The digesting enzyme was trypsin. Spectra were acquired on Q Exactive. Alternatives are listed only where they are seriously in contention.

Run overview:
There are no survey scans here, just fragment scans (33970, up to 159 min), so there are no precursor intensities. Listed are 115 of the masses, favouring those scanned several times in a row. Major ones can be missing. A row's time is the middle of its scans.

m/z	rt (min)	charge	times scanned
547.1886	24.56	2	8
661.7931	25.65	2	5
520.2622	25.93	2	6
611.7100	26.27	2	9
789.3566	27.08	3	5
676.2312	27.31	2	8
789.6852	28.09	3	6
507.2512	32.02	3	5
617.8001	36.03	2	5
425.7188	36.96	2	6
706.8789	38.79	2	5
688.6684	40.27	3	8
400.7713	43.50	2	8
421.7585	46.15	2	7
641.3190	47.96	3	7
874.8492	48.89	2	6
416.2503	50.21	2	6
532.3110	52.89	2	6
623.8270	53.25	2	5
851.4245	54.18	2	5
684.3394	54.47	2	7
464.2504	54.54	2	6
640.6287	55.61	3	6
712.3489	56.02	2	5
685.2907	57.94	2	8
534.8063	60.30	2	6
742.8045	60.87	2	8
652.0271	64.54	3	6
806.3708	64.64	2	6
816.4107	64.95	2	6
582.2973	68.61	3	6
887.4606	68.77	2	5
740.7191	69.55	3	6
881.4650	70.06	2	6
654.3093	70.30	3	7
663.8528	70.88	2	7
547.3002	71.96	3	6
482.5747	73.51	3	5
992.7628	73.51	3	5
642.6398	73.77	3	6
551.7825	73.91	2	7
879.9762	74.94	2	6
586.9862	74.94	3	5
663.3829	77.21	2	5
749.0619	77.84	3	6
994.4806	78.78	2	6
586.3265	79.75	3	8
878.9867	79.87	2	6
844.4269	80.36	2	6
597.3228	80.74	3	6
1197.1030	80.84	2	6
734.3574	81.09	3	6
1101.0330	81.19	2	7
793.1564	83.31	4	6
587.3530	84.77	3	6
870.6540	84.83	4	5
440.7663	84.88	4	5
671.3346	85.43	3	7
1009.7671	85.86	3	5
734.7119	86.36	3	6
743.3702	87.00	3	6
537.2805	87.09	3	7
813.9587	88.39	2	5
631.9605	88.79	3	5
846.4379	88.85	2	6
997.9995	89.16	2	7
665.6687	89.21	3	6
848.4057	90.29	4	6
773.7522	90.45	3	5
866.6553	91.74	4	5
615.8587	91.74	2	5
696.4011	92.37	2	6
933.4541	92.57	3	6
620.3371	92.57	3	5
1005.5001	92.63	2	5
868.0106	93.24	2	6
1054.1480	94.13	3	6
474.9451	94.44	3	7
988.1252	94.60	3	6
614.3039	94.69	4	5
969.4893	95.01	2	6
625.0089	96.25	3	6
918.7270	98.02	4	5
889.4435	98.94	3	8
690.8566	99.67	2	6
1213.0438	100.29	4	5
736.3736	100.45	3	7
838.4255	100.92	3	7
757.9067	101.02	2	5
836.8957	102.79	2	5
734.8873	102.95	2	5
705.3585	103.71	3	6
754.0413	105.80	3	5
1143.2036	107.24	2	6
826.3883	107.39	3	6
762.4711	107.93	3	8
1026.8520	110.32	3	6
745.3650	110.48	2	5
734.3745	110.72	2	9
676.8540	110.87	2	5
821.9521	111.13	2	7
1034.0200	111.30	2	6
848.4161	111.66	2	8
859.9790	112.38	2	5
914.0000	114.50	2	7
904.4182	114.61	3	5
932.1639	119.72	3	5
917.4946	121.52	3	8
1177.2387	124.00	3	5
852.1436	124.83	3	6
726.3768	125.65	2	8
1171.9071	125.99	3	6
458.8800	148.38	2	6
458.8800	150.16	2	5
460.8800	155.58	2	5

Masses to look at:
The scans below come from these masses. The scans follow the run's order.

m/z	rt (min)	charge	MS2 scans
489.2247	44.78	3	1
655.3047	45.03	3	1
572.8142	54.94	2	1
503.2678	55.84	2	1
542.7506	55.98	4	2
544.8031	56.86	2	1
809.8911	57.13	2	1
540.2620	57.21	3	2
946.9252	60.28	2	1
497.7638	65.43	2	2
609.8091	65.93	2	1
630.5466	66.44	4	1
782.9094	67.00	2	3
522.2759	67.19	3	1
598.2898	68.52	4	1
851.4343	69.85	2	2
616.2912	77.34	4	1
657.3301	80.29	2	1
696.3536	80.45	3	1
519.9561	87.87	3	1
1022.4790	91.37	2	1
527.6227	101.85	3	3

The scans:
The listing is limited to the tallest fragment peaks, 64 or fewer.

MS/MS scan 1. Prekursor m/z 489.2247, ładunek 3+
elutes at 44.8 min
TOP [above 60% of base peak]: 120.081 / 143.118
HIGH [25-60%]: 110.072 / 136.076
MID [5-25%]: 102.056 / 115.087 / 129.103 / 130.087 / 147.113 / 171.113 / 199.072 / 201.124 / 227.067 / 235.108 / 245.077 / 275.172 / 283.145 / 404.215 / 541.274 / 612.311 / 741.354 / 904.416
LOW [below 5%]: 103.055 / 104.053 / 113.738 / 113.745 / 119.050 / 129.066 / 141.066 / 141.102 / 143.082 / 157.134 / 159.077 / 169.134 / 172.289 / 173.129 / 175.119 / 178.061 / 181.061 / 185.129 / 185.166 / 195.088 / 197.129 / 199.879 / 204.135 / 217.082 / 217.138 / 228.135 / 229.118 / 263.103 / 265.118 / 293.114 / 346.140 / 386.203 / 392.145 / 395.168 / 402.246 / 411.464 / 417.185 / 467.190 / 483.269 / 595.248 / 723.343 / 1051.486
Possible identities: {"AVEDFYEAHEGAK": "99%"}
Interpreted peaks: 143.12 a2; 120.08 imm(F); 136.08 imm(Y); 110.07 imm(H); 129.10 y1-H2O; 171.11 b2; 245.08 int. ED; 741.35 y7; 904.42 y8; 612.31 y6; 147.11 y1; 235.11 int. DF-CO; 130.09 y1-NH3; 201.12 y2-NH3; 541.27 y5; 102.06 imm(E); 227.07 int. ED-H2O; 404.22 y4; 275.17 y3; 723.34 y7-H2O; 1051.49 y9; 217.08 int. ED-CO; 263.10 int. DF; 293.11 int. YE; 392.15 int. EDF; 386.20 y4-H2O; 229.12 int. VE; 395.17 int. AHEG; 265.12 int. YE-CO; 129.07 int. GA; 467.19 int. EAHE

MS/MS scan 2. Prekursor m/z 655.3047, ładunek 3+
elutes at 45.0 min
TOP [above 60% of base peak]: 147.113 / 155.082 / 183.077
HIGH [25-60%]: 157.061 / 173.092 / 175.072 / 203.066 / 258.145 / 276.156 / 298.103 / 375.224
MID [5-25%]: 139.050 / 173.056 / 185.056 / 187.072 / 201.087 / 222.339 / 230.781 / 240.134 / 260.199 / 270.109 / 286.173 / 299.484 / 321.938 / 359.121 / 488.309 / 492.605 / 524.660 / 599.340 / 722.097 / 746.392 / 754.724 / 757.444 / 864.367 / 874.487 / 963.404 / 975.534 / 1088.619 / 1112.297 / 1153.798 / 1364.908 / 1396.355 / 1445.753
Possible identities: {"EADSDGDGELTKEEIVEK": "99%"}
Interpreted peaks: 183.08 b2-H2O; 147.11 y1; 175.07 int. DS-CO; 276.16 y2; 258.15 y2-H2O; 173.09 a2; 298.10 b3-H2O; 375.22 y3; 203.07 int. DS; 185.06 int. DS-H2O; 975.53 y8; 187.07 int. AD; 1088.62 y9; 201.09 b2; 599.34 y5-H2O; 746.39 y6; 173.06 int. DG; 488.31 y4; 359.12 int. GDGE; 874.49 y7

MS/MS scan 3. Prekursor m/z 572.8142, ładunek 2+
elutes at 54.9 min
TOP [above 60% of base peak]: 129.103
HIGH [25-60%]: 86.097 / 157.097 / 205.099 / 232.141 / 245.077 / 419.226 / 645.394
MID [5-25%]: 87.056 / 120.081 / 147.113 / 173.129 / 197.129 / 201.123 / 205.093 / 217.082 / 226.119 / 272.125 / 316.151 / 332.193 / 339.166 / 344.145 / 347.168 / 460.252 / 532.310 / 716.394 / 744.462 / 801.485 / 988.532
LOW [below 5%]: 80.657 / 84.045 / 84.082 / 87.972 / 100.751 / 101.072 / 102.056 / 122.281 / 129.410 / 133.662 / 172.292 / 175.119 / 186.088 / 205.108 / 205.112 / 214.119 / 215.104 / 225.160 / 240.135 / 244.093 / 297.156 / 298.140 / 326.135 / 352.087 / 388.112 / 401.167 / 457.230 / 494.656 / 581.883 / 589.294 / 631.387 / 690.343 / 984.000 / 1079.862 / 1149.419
Possible identities: {"GVDEVLLSGQK": "99%"}
Interpreted peaks: 129.10 a2; 157.10 b2; 86.10 imm(L/I); 645.39 y6; 245.08 int. DE; 419.23 y4; 201.12 int. LS; 173.13 int. LS-CO; 532.31 y5; 744.46 y7; 988.53 y9; 344.15 int. VDE; 147.11 y1; 272.13 b3; 217.08 int. DE-CO; 332.19 y3; 401.17 b4; 102.06 imm(E); 84.08 imm(K-NH3); 84.05 imm(E-H2O); 101.07 imm(Q); 457.23 int. DEVL; 215.10 int. VD; 326.14 int. VDE-H2O; 186.09 int. GQ

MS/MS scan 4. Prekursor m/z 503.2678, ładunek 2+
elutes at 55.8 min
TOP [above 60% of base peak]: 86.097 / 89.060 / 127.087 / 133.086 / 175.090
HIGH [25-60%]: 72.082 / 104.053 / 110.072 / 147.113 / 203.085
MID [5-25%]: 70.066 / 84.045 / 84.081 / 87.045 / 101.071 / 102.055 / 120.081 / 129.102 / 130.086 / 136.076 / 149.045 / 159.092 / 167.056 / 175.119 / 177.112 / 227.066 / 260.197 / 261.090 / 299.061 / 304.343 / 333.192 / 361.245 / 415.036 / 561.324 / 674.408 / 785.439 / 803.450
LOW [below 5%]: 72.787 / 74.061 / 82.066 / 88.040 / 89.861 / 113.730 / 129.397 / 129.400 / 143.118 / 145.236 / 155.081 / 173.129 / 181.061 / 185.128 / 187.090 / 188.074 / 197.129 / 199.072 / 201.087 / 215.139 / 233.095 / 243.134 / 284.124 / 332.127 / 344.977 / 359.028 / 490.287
Possible identities: {"AMELAETLK": "99%"}
Interpreted peaks: 86.10 imm(L/I); 175.09 a2; 147.11 y1; 203.09 b2; 104.05 imm(M); 129.10 y1-H2O; 84.05 imm(E-H2O); 674.41 y6; 803.45 y7; 84.08 imm(K-NH3); 130.09 y1-NH3; 102.06 imm(E); 561.32 y5; 361.25 y3; 785.44 y7-H2O; 260.20 y2; 490.29 y4; 332.13 b3; 74.06 imm(T)

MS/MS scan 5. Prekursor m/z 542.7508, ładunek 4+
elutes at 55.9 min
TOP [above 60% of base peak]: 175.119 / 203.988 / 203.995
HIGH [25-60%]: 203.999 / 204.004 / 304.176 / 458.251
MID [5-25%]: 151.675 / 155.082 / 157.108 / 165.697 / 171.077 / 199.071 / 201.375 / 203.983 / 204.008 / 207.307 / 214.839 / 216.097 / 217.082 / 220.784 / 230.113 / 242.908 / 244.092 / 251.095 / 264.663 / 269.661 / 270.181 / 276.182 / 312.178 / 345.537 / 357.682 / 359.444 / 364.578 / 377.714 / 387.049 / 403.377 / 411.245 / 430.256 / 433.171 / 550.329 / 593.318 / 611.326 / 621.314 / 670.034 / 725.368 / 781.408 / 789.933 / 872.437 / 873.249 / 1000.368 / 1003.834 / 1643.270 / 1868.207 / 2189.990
Possible identities: {"RFPGYDSETNEFNAEVHR": "99%"}
Interpreted peaks: 175.12 y1; 458.25 b4; 304.18 b2; 725.37 y6; 411.25 y3; 872.44 y7; 276.18 a2; 312.18 y2; 611.33 y5; 430.26 a4; 433.17 int. PGYD; 593.32 y5-H2O; 621.31 b5; 157.11 y1-H2O

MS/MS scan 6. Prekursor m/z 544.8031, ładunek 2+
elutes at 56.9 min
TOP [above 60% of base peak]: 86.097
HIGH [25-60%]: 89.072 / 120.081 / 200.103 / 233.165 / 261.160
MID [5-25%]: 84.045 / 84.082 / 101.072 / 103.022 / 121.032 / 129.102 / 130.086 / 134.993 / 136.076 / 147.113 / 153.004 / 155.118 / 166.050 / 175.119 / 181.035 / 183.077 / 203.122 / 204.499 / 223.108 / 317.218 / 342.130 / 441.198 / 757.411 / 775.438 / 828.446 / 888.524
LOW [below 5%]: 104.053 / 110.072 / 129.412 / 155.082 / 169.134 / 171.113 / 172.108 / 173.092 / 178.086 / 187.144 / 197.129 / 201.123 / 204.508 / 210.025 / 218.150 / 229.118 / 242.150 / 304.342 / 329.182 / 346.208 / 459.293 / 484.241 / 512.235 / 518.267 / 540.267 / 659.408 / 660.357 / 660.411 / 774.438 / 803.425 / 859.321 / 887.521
Possible identities: {"IFAPDEVVAK": "99%"}
Interpreted peaks: 86.10 imm(L/I); 120.08 imm(F); 233.17 a2; 261.16 b2; 757.41 y7; 129.10 y1-H2O; 147.11 y1; 828.45 y8; 84.08 imm(K-NH3); 84.05 imm(E-H2O); 342.13 int. PDE; 441.20 int. PDEV; 317.22 y3; 130.09 y1-NH3; 218.15 y2; 229.12 int. EV; 540.27 int. PDEVV; 201.12 y2-NH3; 660.36 y6; 171.11 int. VA

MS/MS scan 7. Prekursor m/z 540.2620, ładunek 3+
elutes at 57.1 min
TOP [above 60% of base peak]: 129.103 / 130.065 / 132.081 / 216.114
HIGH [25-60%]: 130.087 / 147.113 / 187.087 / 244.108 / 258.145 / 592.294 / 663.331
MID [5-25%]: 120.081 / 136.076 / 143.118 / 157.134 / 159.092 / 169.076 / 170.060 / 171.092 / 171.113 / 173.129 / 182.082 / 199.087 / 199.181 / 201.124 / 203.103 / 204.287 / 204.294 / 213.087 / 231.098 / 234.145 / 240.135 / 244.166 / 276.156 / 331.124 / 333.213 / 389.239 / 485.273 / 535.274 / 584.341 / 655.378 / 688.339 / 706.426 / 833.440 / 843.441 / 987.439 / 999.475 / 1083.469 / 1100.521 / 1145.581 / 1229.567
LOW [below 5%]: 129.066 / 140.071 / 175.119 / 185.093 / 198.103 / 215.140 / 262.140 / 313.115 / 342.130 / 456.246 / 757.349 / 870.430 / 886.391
Possible identities: {"GWTEEQVREDIEK": "90%"}
Interpreted peaks: 216.11 a2; 129.10 y1-H2O; 147.11 y1; 244.11 b2; 130.09 y1-NH3; 258.15 y2-H2O; 159.09 imm(W); 276.16 y2; 688.34 y11^2; 389.24 y3; 1145.58 y9
Likely interfering peptide: KADIGVAMGIAGSDVSK, 3+, precursor 540.29. Ions: 234.15 y2; 333.21 y3; 485.27 b5; 535.27 y5; 584.34 b6; 592.29 y6; 655.38 b7; 663.33 y7; 833.44 y9; 843.44 b9

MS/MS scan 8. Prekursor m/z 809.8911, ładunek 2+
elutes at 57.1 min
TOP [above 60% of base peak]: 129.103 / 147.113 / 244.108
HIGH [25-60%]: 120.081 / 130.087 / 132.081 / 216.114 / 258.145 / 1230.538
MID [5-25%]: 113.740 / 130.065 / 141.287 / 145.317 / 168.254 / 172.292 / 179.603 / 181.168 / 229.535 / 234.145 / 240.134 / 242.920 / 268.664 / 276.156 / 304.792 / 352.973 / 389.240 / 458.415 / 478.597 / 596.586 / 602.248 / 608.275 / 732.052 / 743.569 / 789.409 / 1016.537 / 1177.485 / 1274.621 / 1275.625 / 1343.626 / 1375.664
Same neutral mass as scan 7, at another charge and at about the same time. The peaks in common include scan 7's b2, y1, y2 and y3.
Possible identities: {"GWTEEQVREDIEK": "99%"}
Interpreted peaks: 129.10 y1-H2O; 147.11 y1; 244.11 b2; 130.09 y1-NH3; 258.15 y2-H2O; 1230.54 b10; 216.11 a2; 276.16 y2; 1375.66 y11; 1343.63 b11; 1275.63 y10 iso1; 389.24 y3; 1274.62 y10; 789.41 y6; 1016.54 y8

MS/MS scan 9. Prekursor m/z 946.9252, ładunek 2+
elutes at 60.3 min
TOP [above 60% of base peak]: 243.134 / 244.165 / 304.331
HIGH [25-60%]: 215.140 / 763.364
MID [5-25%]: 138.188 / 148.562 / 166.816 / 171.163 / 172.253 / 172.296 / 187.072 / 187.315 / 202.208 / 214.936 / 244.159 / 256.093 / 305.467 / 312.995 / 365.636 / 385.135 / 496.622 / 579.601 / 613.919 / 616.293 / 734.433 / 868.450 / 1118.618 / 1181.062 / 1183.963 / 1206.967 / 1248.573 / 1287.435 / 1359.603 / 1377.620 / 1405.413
Possible identities: {"IESGEEEENLFDEQPK": "90%"}
Interpreted peaks: 244.17 y2; 243.13 b2; 763.36 y6; 215.14 a2; 616.29 y5; 1359.60 y11-H2O; 1377.62 y11; 1248.57 y10

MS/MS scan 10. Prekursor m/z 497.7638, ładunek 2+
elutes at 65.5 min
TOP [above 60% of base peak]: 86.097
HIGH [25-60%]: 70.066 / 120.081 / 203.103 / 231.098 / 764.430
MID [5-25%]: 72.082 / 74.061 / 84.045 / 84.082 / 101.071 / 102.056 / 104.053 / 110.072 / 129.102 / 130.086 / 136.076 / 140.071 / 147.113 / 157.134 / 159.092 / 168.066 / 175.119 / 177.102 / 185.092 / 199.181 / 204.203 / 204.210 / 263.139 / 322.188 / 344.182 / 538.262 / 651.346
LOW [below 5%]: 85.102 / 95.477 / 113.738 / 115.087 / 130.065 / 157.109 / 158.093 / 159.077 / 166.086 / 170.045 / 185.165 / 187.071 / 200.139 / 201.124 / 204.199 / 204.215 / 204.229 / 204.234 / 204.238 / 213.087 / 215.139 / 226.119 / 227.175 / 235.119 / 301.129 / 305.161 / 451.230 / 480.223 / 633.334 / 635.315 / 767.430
Possible identities: {"TELLSEFR": "98%"}
Interpreted peaks: 86.10 imm(L/I); 231.10 b2; 203.10 a2; 120.08 imm(F); 764.43 y6; 538.26 y4; 651.35 y5; 199.18 int. LL-CO; 322.19 y2; 74.06 a1; 175.12 y1; 84.05 imm(E-H2O); 102.06 imm(E); 344.18 b3; 227.18 int. LL; 305.16 y2-NH3; 201.12 int. LS; 213.09 b2-H2O; 158.09 y1-NH3; 451.23 y3; 157.11 y1-H2O; 633.33 y5-H2O

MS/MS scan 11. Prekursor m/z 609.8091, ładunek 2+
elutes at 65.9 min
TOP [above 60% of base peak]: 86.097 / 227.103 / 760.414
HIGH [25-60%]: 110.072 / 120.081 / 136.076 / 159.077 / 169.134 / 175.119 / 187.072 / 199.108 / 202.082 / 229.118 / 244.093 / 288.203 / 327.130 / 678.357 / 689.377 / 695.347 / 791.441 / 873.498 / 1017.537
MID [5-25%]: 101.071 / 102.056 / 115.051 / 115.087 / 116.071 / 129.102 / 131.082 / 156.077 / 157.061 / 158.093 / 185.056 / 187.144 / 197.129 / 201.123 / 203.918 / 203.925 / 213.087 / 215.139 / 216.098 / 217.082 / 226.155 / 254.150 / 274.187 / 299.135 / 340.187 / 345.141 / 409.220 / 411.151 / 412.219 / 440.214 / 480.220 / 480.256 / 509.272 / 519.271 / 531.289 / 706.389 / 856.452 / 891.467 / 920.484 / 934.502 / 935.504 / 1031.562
Possible identities: {"SNPELFNELR": "99%"}
Interpreted peaks: 86.10 imm(L/I); 791.44 y6; 175.12 y1; 678.36 y5; 1017.54 y8; 120.08 imm(F); 202.08 b2; 288.20 y2; 920.48 y7; 531.29 y4; 340.19 int. PEL; 185.06 b2-NH3; 102.06 imm(E); 411.15 b4-NH3; 509.27 y8^2; 158.09 y1-NH3; 299.14 b3

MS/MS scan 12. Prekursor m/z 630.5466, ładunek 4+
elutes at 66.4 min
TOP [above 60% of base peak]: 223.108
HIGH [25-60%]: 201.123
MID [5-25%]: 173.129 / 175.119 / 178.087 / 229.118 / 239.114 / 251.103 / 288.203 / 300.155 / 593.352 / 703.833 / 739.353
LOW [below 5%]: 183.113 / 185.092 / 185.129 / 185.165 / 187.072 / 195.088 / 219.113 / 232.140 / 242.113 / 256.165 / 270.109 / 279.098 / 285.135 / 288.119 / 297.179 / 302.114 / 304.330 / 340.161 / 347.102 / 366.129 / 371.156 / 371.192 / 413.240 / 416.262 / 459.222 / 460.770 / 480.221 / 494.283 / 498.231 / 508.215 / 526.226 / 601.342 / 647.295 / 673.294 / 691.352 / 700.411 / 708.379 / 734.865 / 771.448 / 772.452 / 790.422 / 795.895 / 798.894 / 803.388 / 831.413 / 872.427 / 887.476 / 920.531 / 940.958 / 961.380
Possible identities: {"SYDATTHFQTTC(+57.02)ADIVDVYRR": "99%"}
Interpreted peaks: 223.11 a2; 201.12 int. DI-CO; 229.12 int. DI; 300.16 int. ADI; 175.12 y1; 251.10 b2; 593.35 y4; 239.11 int. TH; 460.77 y7^2; 366.13 b3; 297.18 y4^2; 872.43 y14^2; 187.07 int. DA; 270.11 int. DAT-H2O; 790.42 y6-NH3; 526.23 b9^2; 279.10 int. YD; 285.14 int. HF; 691.35 y5-NH3; 920.53 y7; 798.89 y13^2; 340.16 int. TTH; 288.12 int. DAT; 347.10 int. C(+57.02)AD; 940.96 y15^2; 734.87 y12^2; 494.28 y3; 708.38 y5

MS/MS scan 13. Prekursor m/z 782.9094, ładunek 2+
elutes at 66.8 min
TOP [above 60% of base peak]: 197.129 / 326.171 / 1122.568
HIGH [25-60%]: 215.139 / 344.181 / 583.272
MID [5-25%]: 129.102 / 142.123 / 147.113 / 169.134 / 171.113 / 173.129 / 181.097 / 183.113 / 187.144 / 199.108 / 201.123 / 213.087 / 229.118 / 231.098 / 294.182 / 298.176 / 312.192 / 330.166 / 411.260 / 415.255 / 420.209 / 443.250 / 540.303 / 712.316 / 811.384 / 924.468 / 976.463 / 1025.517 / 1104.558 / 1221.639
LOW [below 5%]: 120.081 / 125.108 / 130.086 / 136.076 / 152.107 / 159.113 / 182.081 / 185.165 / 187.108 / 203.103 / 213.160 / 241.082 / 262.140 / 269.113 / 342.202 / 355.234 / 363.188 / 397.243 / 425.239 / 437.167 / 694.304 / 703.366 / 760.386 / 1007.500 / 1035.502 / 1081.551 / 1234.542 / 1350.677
Possible identities: {"LTEVPTIVEYGTDK": "99%"}
Interpreted peaks: 1122.57 y10; 326.17 b3-H2O; 197.13 b2-H2O; 344.18 b3; 215.14 b2; 583.27 y5; 187.14 a2; 201.12 int. EV-CO; 811.38 y7; 231.10 int. TE; 712.32 y6; 330.17 int. TEV; 415.26 a4; 312.19 int. PTI; 540.30 b5; 420.21 y4; 924.47 y8; 1104.56 y10-H2O; 1025.52 y9; 199.11 int. PT; 294.18 int. PTI-H2O; 171.11 int. PT-CO; 213.09 int. TE-H2O; 229.12 int. EV; 181.10 int. PT-H2O; 411.26 int. VPTI; 1221.64 y11; 298.18 int. VPT; 147.11 y1; 129.10 y1-H2O; 443.25 b4; 1350.68 y12; 703.37 int. PTIVEY; 136.08 imm(Y); 425.24 b4-H2O; 694.30 y6-H2O; 185.17 int. IV-CO; 262.14 y2; 130.09 y1-NH3; 342.20 int. IVE; 203.10 int. TE-CO; 363.19 y3; 437.17 int. YGTD; 213.16 int. IV; 1007.50 y9-H2O

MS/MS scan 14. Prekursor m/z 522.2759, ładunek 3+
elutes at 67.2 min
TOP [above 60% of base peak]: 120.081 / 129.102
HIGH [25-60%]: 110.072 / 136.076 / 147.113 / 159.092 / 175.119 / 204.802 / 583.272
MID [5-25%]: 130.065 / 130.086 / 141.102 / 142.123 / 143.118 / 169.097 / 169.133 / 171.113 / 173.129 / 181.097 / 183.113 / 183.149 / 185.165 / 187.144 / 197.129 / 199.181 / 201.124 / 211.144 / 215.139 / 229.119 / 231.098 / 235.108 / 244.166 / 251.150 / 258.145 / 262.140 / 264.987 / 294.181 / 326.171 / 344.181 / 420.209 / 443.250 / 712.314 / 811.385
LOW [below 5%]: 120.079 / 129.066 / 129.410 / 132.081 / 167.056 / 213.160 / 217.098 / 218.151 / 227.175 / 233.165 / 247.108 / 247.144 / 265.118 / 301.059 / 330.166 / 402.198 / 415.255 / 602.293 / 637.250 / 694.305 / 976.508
Same neutral mass as scan 13, in a different charge state and at about the same time. The peaks in common include scan 13's b3, b4, y1, y2, y4, y5, y6 and y7.
Possible identities: {"LTEVPTIVEYGTDK": "99%"}
Interpreted peaks: 129.10 y1-H2O; 136.08 imm(Y); 147.11 y1; 583.27 y5; 811.39 y7; 420.21 y4; 215.14 b2; 197.13 b2-H2O; 130.09 y1-NH3; 712.31 y6; 326.17 b3-H2O; 344.18 b3; 187.14 a2; 443.25 b4; 262.14 y2; 694.31 y6-H2O; 330.17 int. TEV; 402.20 y4-H2O; 415.26 a4

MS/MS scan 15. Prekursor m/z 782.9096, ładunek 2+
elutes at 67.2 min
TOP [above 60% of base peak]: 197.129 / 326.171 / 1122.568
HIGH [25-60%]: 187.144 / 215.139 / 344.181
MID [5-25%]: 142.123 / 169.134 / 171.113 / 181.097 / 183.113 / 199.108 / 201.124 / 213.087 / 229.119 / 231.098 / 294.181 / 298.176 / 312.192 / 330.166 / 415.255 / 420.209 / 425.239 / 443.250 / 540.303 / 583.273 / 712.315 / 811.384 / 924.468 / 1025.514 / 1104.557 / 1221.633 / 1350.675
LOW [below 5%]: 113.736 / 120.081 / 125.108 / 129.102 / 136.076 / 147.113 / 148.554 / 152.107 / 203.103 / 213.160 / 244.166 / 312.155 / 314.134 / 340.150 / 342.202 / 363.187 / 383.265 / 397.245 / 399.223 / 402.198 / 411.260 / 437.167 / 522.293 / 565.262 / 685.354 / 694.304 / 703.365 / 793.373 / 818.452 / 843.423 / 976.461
The same precursor as scan 13 and at about the same time. The peaks in common include scan 13's y5, y6, y7, y8, y9, y10, y11 and y12.
Possible identities: {"LTEVPTIVEYGTDK": "99%"}
Interpreted peaks: 1122.57 y10; 326.17 b3-H2O; 197.13 b2-H2O; 344.18 b3; 215.14 b2; 187.14 a2; 583.27 y5; 811.38 y7; 712.32 y6; 231.10 int. TE; 201.12 int. EV-CO; 330.17 int. TEV; 1104.56 y10-H2O; 199.11 int. PT; 415.26 a4; 312.19 int. PTI; 1025.51 y9; 213.09 int. TE-H2O; 420.21 y4; 924.47 y8; 1221.63 y11; 229.12 int. EV; 181.10 int. PT-H2O; 294.18 int. PTI-H2O; 171.11 int. PT-CO; 540.30 b5; 1350.68 y12; 443.25 b4; 425.24 b4-H2O; 298.18 int. VPT; 129.10 y1-H2O; 411.26 int. VPTI; 703.37 int. PTIVEY; 694.30 y6-H2O; 147.11 y1; 203.10 int. TE-CO; 522.29 b5-H2O; 342.20 int. IVE; 793.37 y7-H2O; 312.16 int. TEV-H2O; 565.26 y5-H2O; 136.08 imm(Y); 437.17 int. YGTD; 213.16 int. IV; 363.19 y3; 402.20 y4-H2O

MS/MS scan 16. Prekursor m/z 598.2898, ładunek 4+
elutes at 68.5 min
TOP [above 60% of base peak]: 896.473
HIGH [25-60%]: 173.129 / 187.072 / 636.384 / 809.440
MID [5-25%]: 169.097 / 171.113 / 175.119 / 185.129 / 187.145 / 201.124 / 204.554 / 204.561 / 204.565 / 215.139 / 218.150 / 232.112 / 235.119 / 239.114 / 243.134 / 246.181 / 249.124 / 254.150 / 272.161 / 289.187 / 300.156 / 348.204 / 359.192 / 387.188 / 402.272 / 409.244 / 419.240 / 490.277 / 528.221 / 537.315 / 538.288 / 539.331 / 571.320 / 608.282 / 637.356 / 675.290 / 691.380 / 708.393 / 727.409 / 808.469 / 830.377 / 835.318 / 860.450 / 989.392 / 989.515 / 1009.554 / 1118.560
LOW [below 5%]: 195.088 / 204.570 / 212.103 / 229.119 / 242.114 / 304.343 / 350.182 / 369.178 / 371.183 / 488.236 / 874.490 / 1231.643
Possible identities: {"GPGGFHEFC(+57.02)VALEDTHPHLAAK": "99%"}
Interpreted peaks: 636.38 y6; 201.12 y2-NH3; 218.15 y2; 289.19 y3; 272.16 y3-NH3; 402.27 y4; 989.39 b9; 989.52 y9; 490.28 int. PHLAA; 539.33 y5; 348.20 int. PHL; 1118.56 y10; 419.24 int. PHLA; 212.10 b3; 1231.64 y11; 874.49 y8

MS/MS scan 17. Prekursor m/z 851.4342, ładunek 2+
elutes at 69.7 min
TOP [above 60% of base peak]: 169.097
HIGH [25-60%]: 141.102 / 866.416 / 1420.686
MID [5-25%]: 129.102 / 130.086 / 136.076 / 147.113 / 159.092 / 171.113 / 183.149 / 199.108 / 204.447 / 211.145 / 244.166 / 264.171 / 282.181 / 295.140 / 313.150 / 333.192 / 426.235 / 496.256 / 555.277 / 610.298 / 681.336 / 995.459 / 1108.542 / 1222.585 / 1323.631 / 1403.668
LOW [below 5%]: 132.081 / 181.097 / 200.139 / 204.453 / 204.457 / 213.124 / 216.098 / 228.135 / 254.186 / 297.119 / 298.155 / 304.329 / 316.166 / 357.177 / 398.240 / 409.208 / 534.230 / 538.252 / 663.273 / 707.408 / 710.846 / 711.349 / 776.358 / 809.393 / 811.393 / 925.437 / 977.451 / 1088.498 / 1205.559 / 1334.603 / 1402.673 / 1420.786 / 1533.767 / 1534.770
Possible identities: {"APIPTNLEGQANYWK": "99%"}
Interpreted peaks: 169.10 b2; 141.10 a2; 1420.69 y12; 866.42 y7; 159.09 imm(W); 333.19 y2; 995.46 y8; 313.15 int. PTN; 171.11 int. PT-CO; 282.18 b3; 199.11 int. PT; 147.11 y1; 1222.59 y10; 136.08 imm(Y); 183.15 int. PI-CO; 681.34 y5; 295.14 int. PTN-H2O; 426.24 int. IPTN; 1108.54 y9; 129.10 y1-H2O; 555.28 int. PTNLE; 1323.63 y11; 130.09 y1-NH3; 610.30 y4; 496.26 y3; 211.15 int. PI; 264.17 b3-H2O; 1403.67 y12-NH3; 181.10 int. PT-H2O; 316.17 y2-NH3; 1402.67 y12-H2O; 254.19 a3; 809.39 y6; 1533.77 y13; 216.10 int. TN; 707.41 b7; 711.35 y12^2 iso1; 357.18 int. NLE; 200.14 int. NL-CO; 1205.56 y10-NH3; 228.14 int. NL; 977.45 y8-H2O; 710.85 y12^2

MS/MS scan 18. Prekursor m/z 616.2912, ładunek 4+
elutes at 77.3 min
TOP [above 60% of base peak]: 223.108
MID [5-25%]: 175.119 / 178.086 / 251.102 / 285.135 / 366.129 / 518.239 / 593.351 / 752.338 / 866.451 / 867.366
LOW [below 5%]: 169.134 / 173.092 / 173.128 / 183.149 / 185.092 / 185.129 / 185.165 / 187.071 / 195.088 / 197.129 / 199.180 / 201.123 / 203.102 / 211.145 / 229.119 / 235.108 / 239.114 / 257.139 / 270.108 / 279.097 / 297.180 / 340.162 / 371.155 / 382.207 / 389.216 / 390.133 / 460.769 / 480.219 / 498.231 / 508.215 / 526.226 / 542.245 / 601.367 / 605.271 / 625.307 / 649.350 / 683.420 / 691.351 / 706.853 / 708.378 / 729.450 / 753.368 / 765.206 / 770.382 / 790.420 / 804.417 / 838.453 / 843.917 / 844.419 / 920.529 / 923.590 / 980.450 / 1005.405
Against scan 12, the neutral mass is about 57.02 Da lighter. Recurring here: that scan's b3, b9^2, y1, y4, y4^2, y5, y7 and y7^2. Shifted by that mass, divided by the ion's charge: scan 12's y13^2 to 770.38, y14^2 to 843.92.
Possible identities: {"SYDATTHFQTTCADIVDVYRR": "90%"}
Interpreted peaks: 223.11 a2; 175.12 y1; 251.10 b2; 366.13 b3; 285.14 int. HF; 593.35 y4; 691.35 y5-NH3; 239.11 int. TH; 279.10 int. YD; 526.23 b9^2; 187.07 int. DA; 201.12 int. DI-CO; 185.09 int. TT-H2O; 460.77 y7^2; 790.42 y6-NH3; 770.38 y13^2; 843.92 y14^2; 229.12 int. DI; 257.14 int. HF-CO; 708.38 y5; 173.09 int. AT; 203.10 int. TT; 297.18 y4^2; 920.53 y7; 340.16 int. TTH

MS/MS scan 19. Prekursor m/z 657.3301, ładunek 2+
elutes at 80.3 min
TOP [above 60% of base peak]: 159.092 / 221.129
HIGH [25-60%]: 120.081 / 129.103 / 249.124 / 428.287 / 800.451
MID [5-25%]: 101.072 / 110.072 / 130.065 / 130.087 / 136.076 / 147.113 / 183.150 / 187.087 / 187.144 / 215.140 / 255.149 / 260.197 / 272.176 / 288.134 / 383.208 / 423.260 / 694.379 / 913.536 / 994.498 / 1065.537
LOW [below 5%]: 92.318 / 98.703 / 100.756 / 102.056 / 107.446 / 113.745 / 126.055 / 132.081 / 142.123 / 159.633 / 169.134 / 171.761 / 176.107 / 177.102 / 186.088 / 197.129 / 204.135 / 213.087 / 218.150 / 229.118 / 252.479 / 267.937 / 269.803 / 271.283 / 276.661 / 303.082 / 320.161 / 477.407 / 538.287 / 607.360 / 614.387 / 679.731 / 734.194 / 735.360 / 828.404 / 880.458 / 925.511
Possible identities: {"TFANWGVDYLK": "99%"}
Interpreted peaks: 221.13 a2; 159.09 imm(W); 120.08 imm(F); 249.12 b2; 129.10 y1-H2O; 694.38 y6; 147.11 y1; 136.08 imm(Y); 1065.54 y9; 423.26 y3; 130.09 y1-NH3; 994.50 y8; 260.20 y2; 880.46 y7; 320.16 b3; 538.29 y4; 186.09 int. AN

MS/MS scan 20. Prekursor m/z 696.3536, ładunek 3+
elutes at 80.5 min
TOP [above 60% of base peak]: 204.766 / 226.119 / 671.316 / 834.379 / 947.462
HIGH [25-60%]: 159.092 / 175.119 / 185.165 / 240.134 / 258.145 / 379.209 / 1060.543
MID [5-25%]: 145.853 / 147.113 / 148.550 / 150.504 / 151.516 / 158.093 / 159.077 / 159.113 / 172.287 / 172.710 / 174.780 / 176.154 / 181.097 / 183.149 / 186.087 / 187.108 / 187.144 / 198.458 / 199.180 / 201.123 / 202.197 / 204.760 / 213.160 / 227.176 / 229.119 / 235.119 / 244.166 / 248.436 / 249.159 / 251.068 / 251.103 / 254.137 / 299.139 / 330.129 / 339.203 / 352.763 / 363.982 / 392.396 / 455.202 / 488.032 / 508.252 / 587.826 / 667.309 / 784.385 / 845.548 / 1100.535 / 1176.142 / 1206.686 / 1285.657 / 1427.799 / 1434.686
Possible identities: {"ASVVEQTSPQILYYEGFR": "99%"}
Interpreted peaks: 834.38 y6; 947.46 y7; 226.12 int. PQ; 671.32 y5; 240.13 b3-H2O; 379.21 y3; 175.12 y1; 258.15 b3; 1060.54 y8; 508.25 y4; 159.08 b2; 187.11 int. SV; 229.12 int. VE; 159.11 int. SV-CO; 158.09 y1-NH3; 784.39 b8-H2O; 339.20 b4-H2O; 201.12 int. VE-CO; 227.18 int. IL; 199.18 int. IL-CO; 1285.66 y10

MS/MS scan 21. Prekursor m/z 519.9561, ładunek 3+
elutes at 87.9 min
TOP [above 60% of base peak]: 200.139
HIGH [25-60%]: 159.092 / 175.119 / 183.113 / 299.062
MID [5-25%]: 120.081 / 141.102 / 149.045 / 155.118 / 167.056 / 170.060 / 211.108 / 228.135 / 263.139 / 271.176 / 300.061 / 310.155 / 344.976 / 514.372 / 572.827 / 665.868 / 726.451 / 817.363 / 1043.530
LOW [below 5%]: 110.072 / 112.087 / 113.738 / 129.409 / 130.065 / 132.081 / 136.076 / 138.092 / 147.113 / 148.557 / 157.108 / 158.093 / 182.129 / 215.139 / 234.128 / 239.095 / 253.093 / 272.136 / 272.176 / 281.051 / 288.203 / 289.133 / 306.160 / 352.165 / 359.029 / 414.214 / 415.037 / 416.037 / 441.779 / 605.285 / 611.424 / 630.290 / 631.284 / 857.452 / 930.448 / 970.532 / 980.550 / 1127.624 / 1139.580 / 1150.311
Possible identities: {"NLWFDRPDLLIR": "99%"}
Interpreted peaks: 200.14 a2; 159.09 imm(W); 175.12 y1; 514.37 y4; 120.08 imm(F); 228.14 b2; 726.45 y6; 665.87 y10^2; 211.11 b2-NH3; 572.83 y9^2; 271.18 y2-NH3; 414.21 b3; 980.55 y8-NH3; 112.09 imm(R-NH3); 158.09 y1-NH3; 288.20 y2; 1127.62 y9-NH3; 157.11 y1-H2O; 272.14 int. DR; 441.78 y7^2; 605.29 int. WFDR

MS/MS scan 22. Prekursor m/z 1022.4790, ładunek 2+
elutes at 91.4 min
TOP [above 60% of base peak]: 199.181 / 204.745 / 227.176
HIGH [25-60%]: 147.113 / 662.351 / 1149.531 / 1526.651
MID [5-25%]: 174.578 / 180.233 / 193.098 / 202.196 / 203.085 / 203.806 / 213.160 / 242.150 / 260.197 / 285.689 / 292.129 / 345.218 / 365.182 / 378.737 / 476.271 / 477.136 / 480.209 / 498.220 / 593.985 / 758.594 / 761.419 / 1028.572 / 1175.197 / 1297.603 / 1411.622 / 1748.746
Possible identities: {"LLAGYDDFNC(+57.02)NVWDTLK": "99%"}
Interpreted peaks: 199.18 a2; 227.18 b2; 662.35 y5; 147.11 y1; 1526.65 y12; 1149.53 y9; 260.20 y2; 292.13 int. AGY; 476.27 y4; 242.15 int. LAG; 761.42 y6; 1411.62 y11

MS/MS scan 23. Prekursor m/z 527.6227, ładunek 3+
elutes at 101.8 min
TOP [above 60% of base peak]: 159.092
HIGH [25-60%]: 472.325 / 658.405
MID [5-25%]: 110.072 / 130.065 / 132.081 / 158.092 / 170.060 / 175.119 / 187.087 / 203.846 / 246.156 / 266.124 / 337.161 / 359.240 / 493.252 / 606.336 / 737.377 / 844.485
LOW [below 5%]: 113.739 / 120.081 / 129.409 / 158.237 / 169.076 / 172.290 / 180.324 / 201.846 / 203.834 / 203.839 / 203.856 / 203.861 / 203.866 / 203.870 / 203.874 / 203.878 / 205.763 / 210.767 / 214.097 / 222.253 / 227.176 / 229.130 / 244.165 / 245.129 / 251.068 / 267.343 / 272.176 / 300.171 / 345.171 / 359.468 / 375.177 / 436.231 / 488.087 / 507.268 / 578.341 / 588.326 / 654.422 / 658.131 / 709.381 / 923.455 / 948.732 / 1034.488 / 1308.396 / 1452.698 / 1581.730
Possible identities: {"GAHAVGLMWWLLAR": "99%"}
Interpreted peaks: 159.09 imm(W); 472.33 y4; 658.41 y5; 359.24 y3; 606.34 b7; 175.12 y1; 737.38 b8; 844.49 y6; 337.16 b4; 158.09 y1-NH3; 266.12 b3; 246.16 y2; 110.07 imm(H); 493.25 b6; 436.23 b5; 300.17 int. WL; 229.13 y2-NH3; 272.18 int. WL-CO; 709.38 a8; 923.46 b9; 227.18 int. LL; 588.33 b7-H2O; 578.34 a7

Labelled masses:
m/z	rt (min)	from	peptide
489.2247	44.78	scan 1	AVEDFYEAHEGAK
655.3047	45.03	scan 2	EADSDGDGELTKEEIVEK
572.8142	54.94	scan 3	GVDEVLLSGQK
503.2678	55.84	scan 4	AMELAETLK
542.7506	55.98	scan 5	RFPGYDSETNEFNAEVHR
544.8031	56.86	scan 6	IFAPDEVVAK
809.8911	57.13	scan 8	GWTEEQVREDIEK
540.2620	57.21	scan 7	GWTEEQVREDIEK
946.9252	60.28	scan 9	IESGEEEENLFDEQPK
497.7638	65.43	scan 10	TELLSEFR
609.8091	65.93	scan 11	SNPELFNELR
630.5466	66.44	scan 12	SYDATTHFQTTC(+57.02)ADIVDVYRR
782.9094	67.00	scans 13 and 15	LTEVPTIVEYGTDK
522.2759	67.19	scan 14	LTEVPTIVEYGTDK
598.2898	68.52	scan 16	GPGGFHEFC(+57.02)VALEDTHPHLAAK
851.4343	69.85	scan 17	APIPTNLEGQANYWK
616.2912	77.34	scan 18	SYDATTHFQTTCADIVDVYRR
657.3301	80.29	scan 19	TFANWGVDYLK
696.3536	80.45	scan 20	ASVVEQTSPQILYYEGFR
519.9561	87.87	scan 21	NLWFDRPDLLIR
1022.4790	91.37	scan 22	LLAGYDDFNC(+57.02)NVWDTLK
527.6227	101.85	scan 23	GAHAVGLMWWLLAR